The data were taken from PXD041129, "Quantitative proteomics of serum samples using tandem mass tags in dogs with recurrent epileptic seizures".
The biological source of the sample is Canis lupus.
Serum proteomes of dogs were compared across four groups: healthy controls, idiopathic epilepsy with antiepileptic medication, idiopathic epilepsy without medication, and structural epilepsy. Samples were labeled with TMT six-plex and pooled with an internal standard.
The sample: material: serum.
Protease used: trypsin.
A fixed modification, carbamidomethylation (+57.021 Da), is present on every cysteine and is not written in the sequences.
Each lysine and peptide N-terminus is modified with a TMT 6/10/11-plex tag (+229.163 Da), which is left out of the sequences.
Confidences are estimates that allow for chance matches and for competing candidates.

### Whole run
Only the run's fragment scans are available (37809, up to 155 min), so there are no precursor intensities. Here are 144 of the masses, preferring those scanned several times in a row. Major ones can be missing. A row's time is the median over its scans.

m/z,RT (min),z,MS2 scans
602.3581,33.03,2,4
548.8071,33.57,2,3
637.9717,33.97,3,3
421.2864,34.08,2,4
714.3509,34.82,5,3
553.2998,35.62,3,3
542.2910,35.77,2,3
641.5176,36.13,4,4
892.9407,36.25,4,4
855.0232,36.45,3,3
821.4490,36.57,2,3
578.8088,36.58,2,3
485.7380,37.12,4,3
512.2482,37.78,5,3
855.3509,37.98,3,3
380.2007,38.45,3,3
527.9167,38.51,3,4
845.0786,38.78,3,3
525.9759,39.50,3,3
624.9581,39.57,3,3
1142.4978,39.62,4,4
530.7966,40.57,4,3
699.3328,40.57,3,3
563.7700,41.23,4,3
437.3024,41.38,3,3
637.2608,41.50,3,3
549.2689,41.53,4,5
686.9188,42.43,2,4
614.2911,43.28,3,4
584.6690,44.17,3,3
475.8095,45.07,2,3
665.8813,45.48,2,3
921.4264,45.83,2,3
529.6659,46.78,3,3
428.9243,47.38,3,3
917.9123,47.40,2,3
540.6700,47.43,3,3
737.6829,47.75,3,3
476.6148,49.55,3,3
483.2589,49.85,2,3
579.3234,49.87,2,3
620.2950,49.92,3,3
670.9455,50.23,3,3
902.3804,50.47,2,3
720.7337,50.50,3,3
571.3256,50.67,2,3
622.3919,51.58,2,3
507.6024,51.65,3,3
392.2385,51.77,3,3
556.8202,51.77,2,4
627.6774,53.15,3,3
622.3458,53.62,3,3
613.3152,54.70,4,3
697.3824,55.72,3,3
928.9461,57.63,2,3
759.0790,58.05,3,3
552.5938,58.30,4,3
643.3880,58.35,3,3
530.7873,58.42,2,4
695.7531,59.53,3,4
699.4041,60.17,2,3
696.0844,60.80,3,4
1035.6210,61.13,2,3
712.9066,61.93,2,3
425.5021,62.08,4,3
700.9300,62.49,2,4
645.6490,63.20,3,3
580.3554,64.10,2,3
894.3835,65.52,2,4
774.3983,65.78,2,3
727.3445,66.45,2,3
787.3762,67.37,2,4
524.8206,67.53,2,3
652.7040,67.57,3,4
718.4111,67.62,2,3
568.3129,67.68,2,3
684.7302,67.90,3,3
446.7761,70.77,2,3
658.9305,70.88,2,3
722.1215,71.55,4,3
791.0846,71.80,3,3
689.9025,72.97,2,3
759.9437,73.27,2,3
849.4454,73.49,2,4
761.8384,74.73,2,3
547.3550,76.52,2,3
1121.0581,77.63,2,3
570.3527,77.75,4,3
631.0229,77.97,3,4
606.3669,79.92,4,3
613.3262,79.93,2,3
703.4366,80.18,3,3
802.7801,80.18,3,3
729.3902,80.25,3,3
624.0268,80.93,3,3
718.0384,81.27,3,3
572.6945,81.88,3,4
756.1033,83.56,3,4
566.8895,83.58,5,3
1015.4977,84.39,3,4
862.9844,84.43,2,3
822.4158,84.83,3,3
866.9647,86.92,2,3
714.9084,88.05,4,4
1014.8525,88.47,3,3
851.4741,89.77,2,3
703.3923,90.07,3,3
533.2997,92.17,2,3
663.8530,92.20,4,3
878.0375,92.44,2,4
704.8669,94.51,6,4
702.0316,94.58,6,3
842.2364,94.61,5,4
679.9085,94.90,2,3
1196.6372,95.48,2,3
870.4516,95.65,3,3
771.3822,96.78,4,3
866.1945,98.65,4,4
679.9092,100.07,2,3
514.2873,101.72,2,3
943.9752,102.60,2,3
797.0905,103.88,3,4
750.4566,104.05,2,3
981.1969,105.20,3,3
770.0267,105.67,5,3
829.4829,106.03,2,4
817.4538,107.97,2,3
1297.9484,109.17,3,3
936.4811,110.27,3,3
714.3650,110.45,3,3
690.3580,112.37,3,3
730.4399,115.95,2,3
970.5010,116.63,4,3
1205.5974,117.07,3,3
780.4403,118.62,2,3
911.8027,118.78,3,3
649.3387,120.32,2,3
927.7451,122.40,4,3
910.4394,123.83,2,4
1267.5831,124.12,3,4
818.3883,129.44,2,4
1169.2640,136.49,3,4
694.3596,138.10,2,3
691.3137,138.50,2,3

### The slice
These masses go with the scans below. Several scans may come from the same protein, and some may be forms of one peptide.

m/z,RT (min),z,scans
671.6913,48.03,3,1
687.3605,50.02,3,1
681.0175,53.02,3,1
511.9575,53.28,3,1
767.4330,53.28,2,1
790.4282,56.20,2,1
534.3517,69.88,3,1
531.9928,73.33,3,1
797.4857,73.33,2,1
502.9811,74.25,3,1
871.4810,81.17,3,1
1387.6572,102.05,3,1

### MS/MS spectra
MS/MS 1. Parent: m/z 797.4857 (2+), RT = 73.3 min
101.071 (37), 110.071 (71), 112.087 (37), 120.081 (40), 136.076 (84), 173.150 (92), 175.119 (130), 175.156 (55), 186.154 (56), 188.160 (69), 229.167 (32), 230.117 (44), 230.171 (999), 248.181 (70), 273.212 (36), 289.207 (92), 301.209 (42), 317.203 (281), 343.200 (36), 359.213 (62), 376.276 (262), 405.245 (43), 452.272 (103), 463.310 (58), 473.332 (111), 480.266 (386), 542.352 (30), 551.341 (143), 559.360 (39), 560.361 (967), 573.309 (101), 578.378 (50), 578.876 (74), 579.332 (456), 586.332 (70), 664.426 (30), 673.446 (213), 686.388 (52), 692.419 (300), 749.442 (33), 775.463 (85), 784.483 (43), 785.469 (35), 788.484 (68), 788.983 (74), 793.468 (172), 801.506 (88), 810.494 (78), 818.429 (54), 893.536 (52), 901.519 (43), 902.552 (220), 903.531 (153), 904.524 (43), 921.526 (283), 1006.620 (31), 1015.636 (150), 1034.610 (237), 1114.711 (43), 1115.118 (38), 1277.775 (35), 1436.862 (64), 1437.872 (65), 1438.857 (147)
Plausible peptides:
* SYVLTQLPSK (0.99)
Protein: Ig-like domain-containing protein (A0A8I3QB67)
Interpreted peaks: 376.28 is y(1) +K; 463.31 is y(2) +S; 560.36 is y(3) +P; 673.45 is y(4) +L; 801.51 is y(5) +Q; 902.55 is y(6) +T; 1015.64 is y(7) +L; 1114.71 is y(8) +V; 1277.78 is y(9) +Y; 317.20 is b(1) +S; 480.27 is b(2) +Y; 579.33 is b(3) +V; 692.42 is b(4) +L; 793.47 is b(5) +T; 921.53 is b(6) +Q; 1034.61 is b(7) +L; 542.35 is y(3)-H2O; 784.48 is y(5)-NH3; 775.46 is b(5)-H2O; 289.21 is a(1); 452.27 is a(2); 551.34 is a(3); 664.43 is a(4); 893.54 is a(6); 1006.62 is a(7); 788.48 is precursor-H2O++; 343.20 is LTQ internal; 101.07 is imm Q; 136.08 is imm Y; 230.17 is cleaved tag; 788.98 is precursor-H2O++ isotope

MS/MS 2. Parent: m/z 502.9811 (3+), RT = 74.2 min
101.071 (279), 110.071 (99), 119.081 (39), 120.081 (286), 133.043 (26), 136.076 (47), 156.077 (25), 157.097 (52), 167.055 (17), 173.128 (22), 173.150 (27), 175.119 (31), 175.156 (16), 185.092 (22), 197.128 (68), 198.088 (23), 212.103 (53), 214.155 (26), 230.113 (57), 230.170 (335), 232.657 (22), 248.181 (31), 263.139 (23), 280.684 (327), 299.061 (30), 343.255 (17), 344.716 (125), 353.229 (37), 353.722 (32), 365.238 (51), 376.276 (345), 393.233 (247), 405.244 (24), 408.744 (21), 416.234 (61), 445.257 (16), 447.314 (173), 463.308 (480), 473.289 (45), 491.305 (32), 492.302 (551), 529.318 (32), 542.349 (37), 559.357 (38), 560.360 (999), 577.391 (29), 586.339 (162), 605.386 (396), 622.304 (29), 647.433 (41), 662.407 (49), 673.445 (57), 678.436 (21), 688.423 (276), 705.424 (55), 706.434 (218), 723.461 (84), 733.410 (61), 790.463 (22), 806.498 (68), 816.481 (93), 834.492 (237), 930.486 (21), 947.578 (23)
Relative to scan 1, this peptide measures about 87.04 Da lighter. Recurring here: that scan's y(1), y(2), y(3) and y(4). Shifted by that mass: scan 1's b(2) to 393.23 (b(1) here), b(3) to 492.30 (b(2) here), b(4) to 605.39 (b(3) here), b(5) to 706.43 (b(4) here), b(6) to 834.49 (b(5) here).
Plausible peptides:
* YVLTQLPSK (0.99)
Protein: Ig-like domain-containing protein (A0A8I3QB67)
Interpreted peaks: 376.28 is y(1) +K; 463.31 is y(2) +S; 560.36 is y(3) +P; 280.68 is y(3)++; 673.45 is y(4) +L; 393.23 is b(1) +Y; 492.30 is b(2) +V; 605.39 is b(3) +L; 706.43 is b(4) +T; 834.49 is b(5) +Q; 947.58 is b(6) +L; 542.35 is y(3)-H2O; 688.42 is b(4)-H2O; 816.48 is b(5)-H2O; 365.24 is a(1); 577.39 is a(3); 678.44 is a(4); 806.50 is a(5); 157.10 is PS-CO internal; 185.09 is PS internal; 212.10 is TQ-H2O internal; 230.11 is TQ internal; 101.07 is imm Q; 136.08 is imm Y; 230.17 is cleaved tag

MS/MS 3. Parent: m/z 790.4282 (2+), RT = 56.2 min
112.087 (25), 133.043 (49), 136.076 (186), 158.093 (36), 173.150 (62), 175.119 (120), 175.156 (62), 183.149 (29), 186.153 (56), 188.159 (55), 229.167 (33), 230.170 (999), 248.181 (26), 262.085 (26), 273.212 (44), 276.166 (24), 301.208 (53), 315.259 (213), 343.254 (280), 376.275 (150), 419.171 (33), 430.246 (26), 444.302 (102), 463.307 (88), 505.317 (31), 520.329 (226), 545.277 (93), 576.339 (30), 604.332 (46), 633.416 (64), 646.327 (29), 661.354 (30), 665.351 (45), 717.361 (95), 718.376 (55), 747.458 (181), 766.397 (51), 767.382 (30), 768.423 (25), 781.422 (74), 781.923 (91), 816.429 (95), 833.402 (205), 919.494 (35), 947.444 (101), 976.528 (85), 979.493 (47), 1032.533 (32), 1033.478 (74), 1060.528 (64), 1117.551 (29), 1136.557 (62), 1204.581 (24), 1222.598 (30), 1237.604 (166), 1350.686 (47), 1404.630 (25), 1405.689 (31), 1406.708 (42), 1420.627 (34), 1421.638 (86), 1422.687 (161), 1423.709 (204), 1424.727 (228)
Plausible peptides:
* ITCGGDNIGSK (0.99)
Protein: Ig-like domain-containing protein (A0A8I3QB67)
Interpreted peaks: 376.28 is y(1) +K; 463.31 is y(2) +S; 520.33 is y(3) +G; 633.42 is y(4) +I; 747.46 is y(5) +N; 976.53 is y(8) +GGD; 1136.56 is y(9) +C; 1237.60 is y(10) +T; 343.25 is b(1) +I; 444.30 is b(2) +T; 604.33 is b(3) +C; 661.35 is b(4) +G; 718.38 is b(5) +G; 833.40 is b(6) +D; 947.44 is b(7) +N; 1060.53 is b(8) +I; 1117.55 is b(9) +G; 1204.58 is b(10) +S; 315.26 is a(1); 576.34 is a(3); 1032.53 is a(8); 781.42 is precursor-H2O++; 781.92 is precursor-NH3++; 262.09 is TC internal; 133.04 is imm C(cam); 230.17 is cleaved tag

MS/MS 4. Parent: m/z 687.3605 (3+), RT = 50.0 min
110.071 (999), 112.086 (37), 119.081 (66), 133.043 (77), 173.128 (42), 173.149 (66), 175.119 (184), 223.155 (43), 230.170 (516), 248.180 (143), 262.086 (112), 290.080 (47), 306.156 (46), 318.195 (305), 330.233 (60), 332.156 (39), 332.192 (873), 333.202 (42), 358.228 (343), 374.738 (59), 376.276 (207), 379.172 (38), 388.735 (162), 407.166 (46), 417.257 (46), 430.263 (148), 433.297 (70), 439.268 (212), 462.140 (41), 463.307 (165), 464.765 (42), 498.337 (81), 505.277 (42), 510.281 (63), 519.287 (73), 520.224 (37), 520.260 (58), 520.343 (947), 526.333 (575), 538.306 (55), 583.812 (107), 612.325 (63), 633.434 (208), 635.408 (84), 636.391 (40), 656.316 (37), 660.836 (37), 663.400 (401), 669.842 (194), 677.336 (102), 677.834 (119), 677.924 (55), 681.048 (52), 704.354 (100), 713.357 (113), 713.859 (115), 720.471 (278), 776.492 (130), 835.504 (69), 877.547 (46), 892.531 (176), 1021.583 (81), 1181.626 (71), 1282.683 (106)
Plausible peptides:
* QPAHITCEGDSIGSK at M+2 (0.35)
* something else (0.65)
Protein: a variant or close relative of Ig-like domain-containing protein (A0A8I3QB67), if the peptide is right
Interpreted peaks: 376.28 is y(1) +K; 463.31 is y(2) +S; 358.23 is b(1) +Q; 332.19 is b(4)++ +PAH; 388.74 is b(5)++ +I; 330.23 is a(1); 306.16 is PAH internal; 110.07 is imm H; 133.04 is imm C(cam); 230.17 is cleaved tag

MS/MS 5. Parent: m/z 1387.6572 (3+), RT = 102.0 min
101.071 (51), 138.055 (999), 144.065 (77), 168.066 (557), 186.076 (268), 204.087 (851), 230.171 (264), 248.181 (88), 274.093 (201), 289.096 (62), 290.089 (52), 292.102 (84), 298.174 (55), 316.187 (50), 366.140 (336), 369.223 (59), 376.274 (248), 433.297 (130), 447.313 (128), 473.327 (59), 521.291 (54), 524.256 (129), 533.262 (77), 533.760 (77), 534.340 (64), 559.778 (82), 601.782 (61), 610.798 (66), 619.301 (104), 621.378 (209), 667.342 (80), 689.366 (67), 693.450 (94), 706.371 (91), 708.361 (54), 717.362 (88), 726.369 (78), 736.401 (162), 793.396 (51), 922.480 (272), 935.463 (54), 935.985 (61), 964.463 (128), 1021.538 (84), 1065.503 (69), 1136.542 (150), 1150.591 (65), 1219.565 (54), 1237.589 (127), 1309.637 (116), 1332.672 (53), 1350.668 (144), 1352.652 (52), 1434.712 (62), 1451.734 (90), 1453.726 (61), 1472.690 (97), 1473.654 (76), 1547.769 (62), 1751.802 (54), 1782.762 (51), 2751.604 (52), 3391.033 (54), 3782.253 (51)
Plausible peptides:
* FSGANSGNTATLTISGALAEDEADYYCQVWDSSAK at M+3 (0.95)
Protein: Ig-like domain-containing protein (A0A8I3QB67)
Interpreted peaks: 376.27 is y(1) +K; 447.31 is y(2) +A; 534.34 is y(3) +S; 621.38 is y(4) +S; 736.40 is y(5) +D; 922.48 is y(6) +W; 1021.54 is y(7) +V; 1309.64 is y(9) +CQ; 1472.69 is y(10) +Y; 521.29 is b(3) +FSG; 706.37 is b(5) +AN; 793.40 is b(6) +S; 964.46 is b(8) +GN; 1065.50 is b(9) +T; 1136.54 is b(10) +A; 1237.59 is b(11) +T; 1350.67 is b(12) +L; 1451.73 is b(13) +T; 1332.67 is b(12)-H2O; 1434.71 is b(13)-NH3; 1547.77 is b(14)-NH3; 298.17 is TLT-H2O internal; 316.19 is TLT internal; 101.07 is imm Q; 230.17 is cleaved tag

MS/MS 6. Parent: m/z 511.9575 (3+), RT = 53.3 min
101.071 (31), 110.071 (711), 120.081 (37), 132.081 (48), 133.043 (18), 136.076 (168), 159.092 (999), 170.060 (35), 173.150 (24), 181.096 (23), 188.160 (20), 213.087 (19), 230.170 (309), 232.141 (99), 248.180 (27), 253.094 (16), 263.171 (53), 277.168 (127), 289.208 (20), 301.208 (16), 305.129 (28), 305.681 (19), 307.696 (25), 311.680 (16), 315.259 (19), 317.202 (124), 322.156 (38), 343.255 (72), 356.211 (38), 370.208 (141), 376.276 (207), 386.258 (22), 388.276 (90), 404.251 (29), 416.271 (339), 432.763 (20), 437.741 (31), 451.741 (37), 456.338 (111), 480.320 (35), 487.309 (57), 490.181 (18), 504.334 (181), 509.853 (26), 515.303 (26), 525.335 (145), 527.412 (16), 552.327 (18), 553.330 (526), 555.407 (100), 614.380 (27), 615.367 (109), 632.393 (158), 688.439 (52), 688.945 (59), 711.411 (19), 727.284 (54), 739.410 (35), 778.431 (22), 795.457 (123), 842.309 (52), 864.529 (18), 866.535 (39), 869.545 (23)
Plausible peptides:
* SVHWYQQK (0.99)
Protein: Ig-like domain-containing protein (A0A8I3QB67)
Interpreted peaks: 376.28 is y(1) +K; 504.33 is y(2) +Q; 632.39 is y(3) +Q; 795.46 is y(4) +Y; 317.20 is b(1) +S; 416.27 is b(2) +V; 553.33 is b(3) +H; 277.17 is b(3)++; 739.41 is b(4) +W; 370.21 is b(4)++; 451.74 is b(5)++ +Y; 487.31 is y(2)-NH3; 614.38 is y(3)-H2O; 615.37 is y(3)-NH3; 778.43 is y(4)-NH3; 289.21 is a(1); 388.28 is a(2); 525.34 is a(3); 711.41 is a(4); 101.07 is imm Q; 110.07 is imm H; 136.08 is imm Y; 159.09 is imm W; 230.17 is cleaved tag

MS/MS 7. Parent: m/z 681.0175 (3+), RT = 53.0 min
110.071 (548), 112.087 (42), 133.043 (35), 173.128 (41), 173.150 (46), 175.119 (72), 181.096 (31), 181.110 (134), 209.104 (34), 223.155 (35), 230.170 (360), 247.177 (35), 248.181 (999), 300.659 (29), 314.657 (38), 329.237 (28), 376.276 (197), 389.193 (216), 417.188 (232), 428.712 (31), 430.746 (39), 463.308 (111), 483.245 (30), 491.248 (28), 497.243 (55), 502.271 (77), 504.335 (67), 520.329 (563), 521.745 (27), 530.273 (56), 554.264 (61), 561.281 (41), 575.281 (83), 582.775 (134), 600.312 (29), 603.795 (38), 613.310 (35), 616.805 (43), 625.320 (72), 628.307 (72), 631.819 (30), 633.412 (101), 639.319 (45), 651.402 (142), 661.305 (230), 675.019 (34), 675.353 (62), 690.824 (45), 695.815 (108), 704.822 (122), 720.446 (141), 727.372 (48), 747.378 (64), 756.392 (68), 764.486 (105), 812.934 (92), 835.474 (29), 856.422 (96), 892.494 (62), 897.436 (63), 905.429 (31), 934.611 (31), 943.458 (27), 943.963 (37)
Plausible peptides:
* Q(-17.03)PAHITCEGDSIGSK (0.65)
* something else (0.35)
Protein: a variant or close relative of Ig-like domain-containing protein (A0A8I3QB67), if the peptide is right
Interpreted peaks: 376.28 is y(1) +K; 463.31 is y(2) +S; 520.33 is y(3) +G; 633.41 is y(4) +I; 720.45 is y(5) +S; 835.47 is y(6) +D; 892.49 is y(7) +G; 430.75 is b(6)++; 575.28 is b(8)++ +CE; 603.80 is b(9)++ +G; 661.31 is b(10)++ +D; 704.82 is b(11)++ +S; 223.16 is y(2)-H2O++; 502.27 is y(8)-H2O++; 582.78 is y(9)-NH3++; 695.82 is b(11)-H2O++; 675.02 is precursor-H2O+++; 181.11 is AH-CO internal; 209.10 is AH internal; 110.07 is imm H; 133.04 is imm C(cam); 230.17 is cleaved tag; 675.35 is precursor-H2O+++ isotope

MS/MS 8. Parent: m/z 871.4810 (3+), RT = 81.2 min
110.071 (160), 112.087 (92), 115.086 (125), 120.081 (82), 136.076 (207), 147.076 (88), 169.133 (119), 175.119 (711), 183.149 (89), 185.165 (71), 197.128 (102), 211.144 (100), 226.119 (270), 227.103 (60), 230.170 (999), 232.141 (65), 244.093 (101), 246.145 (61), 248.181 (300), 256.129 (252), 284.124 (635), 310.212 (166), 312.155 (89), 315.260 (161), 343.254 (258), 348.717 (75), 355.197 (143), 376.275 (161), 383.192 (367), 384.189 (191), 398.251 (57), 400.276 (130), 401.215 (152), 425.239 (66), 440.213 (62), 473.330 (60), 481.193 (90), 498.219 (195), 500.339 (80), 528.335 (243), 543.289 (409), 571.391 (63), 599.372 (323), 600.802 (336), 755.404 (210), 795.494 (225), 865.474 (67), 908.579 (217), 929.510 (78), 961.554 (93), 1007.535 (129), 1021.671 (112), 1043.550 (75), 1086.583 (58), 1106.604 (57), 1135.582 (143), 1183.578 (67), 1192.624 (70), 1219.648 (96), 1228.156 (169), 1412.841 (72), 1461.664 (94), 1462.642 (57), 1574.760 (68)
Plausible peptides:
* LGQAPVLIIYDDSSRPSGIPER (0.99)
Protein: a variant or close relative of Ig-like domain-containing protein (A0A8I3QB67)
Interpreted peaks: 175.12 is y(1) +R; 401.22 is y(3) +PE; 755.40 is y(7); 543.29 is y(10)++ +SSR; 600.80 is y(11)++ +D; 1007.54 is y(18)++; 1135.58 is y(21)++ +GQA; 343.25 is b(1) +L; 400.28 is b(2) +G; 528.34 is b(3) +Q; 599.37 is b(4) +A; 795.49 is b(6) +PV; 908.58 is b(7) +L; 1021.67 is b(8) +I; 1412.84 is b(11) +IYD; 929.51 is b(15)++; 1106.60 is b(19)++; 384.19 is y(3)-NH3; 1183.58 is y(11)-NH3; 1461.66 is y(13)-NH3; 1574.76 is y(14)-NH3; 315.26 is a(1); 500.34 is a(3); 865.47 is precursor-H2O+++; 169.13 is PV-CO internal; 183.15 is IP-CO internal; 197.13 is PV internal; 211.14 is IP internal; 227.10 is PE internal; 310.21 is PVL internal; 355.20 is PSGI internal; 112.09 is imm R-NH3; 136.08 is imm Y; 230.17 is cleaved tag

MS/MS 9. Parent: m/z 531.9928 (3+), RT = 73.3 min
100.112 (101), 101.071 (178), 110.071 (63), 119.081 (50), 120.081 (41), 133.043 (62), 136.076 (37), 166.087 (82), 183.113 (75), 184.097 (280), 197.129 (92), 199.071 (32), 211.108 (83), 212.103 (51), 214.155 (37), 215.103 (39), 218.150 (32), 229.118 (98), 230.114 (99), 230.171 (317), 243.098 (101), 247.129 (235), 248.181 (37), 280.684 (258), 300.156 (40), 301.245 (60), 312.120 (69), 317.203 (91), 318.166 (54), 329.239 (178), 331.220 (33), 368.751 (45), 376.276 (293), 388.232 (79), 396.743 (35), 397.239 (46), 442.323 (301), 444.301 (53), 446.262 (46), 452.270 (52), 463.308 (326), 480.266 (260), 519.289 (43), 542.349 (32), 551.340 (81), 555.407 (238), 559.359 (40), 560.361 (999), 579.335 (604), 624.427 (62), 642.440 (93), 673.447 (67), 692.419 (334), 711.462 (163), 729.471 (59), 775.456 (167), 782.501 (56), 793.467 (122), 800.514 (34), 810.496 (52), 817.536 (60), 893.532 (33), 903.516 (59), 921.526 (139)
The same neutral mass as scan 1, in a different charge state and at about the same time. The peaks in common include that scan's b(3), b(4), b(5), b(6), y(1), y(2), y(3) and y(4).
Plausible peptides:
* SYVLTQLPSK (0.99)
Protein: Ig-like domain-containing protein (A0A8I3QB67)
Interpreted peaks: 376.28 is y(1) +K; 463.31 is y(2) +S; 560.36 is y(3) +P; 280.68 is y(3)++; 673.45 is y(4) +L; 317.20 is b(1) +S; 480.27 is b(2) +Y; 579.34 is b(3) +V; 692.42 is b(4) +L; 793.47 is b(5) +T; 921.53 is b(6) +Q; 542.35 is y(3)-H2O; 775.46 is b(5)-H2O; 903.52 is b(6)-H2O; 452.27 is a(2); 551.34 is a(3); 893.53 is a(6); 212.10 is TQ-H2O internal; 230.11 is TQ internal; 101.07 is imm Q; 136.08 is imm Y; 230.17 is cleaved tag

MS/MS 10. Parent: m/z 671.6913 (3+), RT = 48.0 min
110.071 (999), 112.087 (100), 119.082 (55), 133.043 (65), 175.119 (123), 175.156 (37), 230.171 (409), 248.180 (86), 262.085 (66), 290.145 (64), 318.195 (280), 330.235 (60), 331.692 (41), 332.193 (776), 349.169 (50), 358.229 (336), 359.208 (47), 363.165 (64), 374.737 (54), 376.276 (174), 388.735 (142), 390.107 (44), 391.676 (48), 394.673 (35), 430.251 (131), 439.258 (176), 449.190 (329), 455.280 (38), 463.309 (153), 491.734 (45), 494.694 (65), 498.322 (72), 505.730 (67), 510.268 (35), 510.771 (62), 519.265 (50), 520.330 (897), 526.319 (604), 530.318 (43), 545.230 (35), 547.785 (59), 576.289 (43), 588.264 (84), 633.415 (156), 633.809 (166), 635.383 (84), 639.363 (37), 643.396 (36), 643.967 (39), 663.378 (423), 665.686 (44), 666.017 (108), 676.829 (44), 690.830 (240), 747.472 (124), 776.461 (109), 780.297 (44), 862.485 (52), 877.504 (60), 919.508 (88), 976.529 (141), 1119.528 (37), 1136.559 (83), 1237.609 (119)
Compared with scan 3, this peptide measures about 433.21 Da heavier. The peaks in common include that scan's y(1), y(2), y(3), y(4), y(8), y(9) and y(10). Shifted by that mass: that scan's b(1) to 776.46 (b(5) here), b(2) to 877.50 (b(6) here).
Plausible peptides:
* QPAHITCGGDNIGSK (0.99)
Protein: Ig-like domain-containing protein (A0A8I3QB67)
Interpreted peaks: 376.28 is y(1) +K; 463.31 is y(2) +S; 520.33 is y(3) +G; 633.42 is y(4) +I; 862.49 is y(6) +DN; 919.51 is y(7) +G; 976.53 is y(8) +G; 1136.56 is y(9) +C; 1237.61 is y(10) +T; 358.23 is b(1) +Q; 455.28 is b(2) +P; 526.32 is b(3) +A; 663.38 is b(4) +H; 332.19 is b(4)++; 776.46 is b(5) +I; 388.74 is b(5)++; 877.50 is b(6) +T; 439.26 is b(6)++; 547.79 is b(8)++ +CG; 633.81 is b(10)++ +GD; 690.83 is b(11)++ +N; 1119.53 is y(9)-NH3; 430.25 is b(6)-H2O++; 510.27 is b(7)-H2O++; 330.24 is a(1); 498.32 is a(3); 635.38 is a(4); 665.69 is precursor-H2O+++; 666.02 is precursor-NH3+++; 262.09 is TC internal; 390.11 is CGGD internal; 110.07 is imm H; 133.04 is imm C(cam); 230.17 is cleaved tag

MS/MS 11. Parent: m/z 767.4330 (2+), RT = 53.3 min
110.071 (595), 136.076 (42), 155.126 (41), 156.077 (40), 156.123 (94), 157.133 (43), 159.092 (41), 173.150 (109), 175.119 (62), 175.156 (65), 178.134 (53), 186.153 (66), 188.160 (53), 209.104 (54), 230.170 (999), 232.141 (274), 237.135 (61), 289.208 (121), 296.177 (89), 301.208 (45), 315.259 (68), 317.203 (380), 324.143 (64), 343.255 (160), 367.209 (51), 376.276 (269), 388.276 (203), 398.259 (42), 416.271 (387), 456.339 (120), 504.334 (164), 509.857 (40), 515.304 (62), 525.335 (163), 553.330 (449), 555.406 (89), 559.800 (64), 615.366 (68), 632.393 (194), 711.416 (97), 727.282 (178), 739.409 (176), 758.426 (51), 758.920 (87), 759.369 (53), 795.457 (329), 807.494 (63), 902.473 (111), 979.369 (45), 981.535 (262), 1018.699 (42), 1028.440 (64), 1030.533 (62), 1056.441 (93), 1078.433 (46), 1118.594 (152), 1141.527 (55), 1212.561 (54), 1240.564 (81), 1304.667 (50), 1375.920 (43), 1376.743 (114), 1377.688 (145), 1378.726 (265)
The same neutral mass as scan 6, in a different charge state and at about the same time. The peaks in common include that scan's b(1), b(2), b(3), b(4), y(1), y(2), y(3) and y(4).
Plausible peptides:
* SVHWYQQK (0.99)
Protein: Ig-like domain-containing protein (A0A8I3QB67)
Interpreted peaks: 376.28 is y(1) +K; 504.33 is y(2) +Q; 632.39 is y(3) +Q; 795.46 is y(4) +Y; 981.54 is y(5) +W; 1118.59 is y(6) +H; 559.80 is y(6)++; 317.20 is b(1) +S; 416.27 is b(2) +V; 553.33 is b(3) +H; 739.41 is b(4) +W; 902.47 is b(5) +Y; 1030.53 is b(6) +Q; 615.37 is y(3)-NH3; 398.26 is b(2)-H2O; 289.21 is a(1); 388.28 is a(2); 525.34 is a(3); 711.42 is a(4); 758.43 is precursor-H2O++; 758.92 is precursor-NH3++; 237.14 is VH internal; 324.14 is HW internal; 110.07 is imm H; 136.08 is imm Y; 159.09 is imm W; 230.17 is cleaved tag

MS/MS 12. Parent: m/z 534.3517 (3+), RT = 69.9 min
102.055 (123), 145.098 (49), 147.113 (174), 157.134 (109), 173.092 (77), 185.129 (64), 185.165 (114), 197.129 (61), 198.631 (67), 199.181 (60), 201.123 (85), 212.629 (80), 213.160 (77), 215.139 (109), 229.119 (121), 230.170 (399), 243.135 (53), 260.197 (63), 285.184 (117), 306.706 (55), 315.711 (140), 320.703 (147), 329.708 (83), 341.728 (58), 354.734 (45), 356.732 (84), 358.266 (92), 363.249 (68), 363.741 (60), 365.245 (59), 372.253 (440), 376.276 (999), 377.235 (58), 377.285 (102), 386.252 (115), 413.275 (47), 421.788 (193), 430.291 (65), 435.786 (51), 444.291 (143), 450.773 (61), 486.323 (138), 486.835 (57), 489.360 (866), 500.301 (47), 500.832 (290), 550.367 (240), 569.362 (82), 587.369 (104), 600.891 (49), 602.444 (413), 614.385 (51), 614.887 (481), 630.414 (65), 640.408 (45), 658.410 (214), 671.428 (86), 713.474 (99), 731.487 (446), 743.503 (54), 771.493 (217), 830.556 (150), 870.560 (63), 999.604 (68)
Plausible peptides: no confident match

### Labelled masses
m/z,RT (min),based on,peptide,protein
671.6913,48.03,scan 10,QPAHITCGGDNIGSK,Ig-like domain-containing protein (A0A8I3QB67)
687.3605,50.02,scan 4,QPAHITCEGDSIGSK at M+2 (only a guess),"a variant or close relative of Ig-like domain-containing protein (A0A8I3QB67), if the peptide is right"
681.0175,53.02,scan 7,Q(-17.03)PAHITCEGDSIGSK (uncertain),"a variant or close relative of Ig-like domain-containing protein (A0A8I3QB67), if the peptide is right"
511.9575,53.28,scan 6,SVHWYQQK,Ig-like domain-containing protein (A0A8I3QB67)
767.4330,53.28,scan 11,SVHWYQQK,Ig-like domain-containing protein (A0A8I3QB67)
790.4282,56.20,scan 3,ITCGGDNIGSK,Ig-like domain-containing protein (A0A8I3QB67)
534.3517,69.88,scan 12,unlabelled,-
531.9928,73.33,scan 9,SYVLTQLPSK,Ig-like domain-containing protein (A0A8I3QB67)
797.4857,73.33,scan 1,SYVLTQLPSK,Ig-like domain-containing protein (A0A8I3QB67)
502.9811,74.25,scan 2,YVLTQLPSK,Ig-like domain-containing protein (A0A8I3QB67)
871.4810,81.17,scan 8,LGQAPVLIIYDDSSRPSGIPER,a variant or close relative of Ig-like domain-containing protein (A0A8I3QB67)
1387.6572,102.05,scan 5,FSGANSGNTATLTISGALAEDEADYYCQVWDSSAK at M+3,Ig-like domain-containing protein (A0A8I3QB67)

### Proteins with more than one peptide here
- Scans 1, 2, 3, 5, 6, 8, 9, 10 and 11: 7 peptides of Ig-like domain-containing protein (A0A8I3QB67) or of its close relatives. Scans 4 and 7 may belong here too.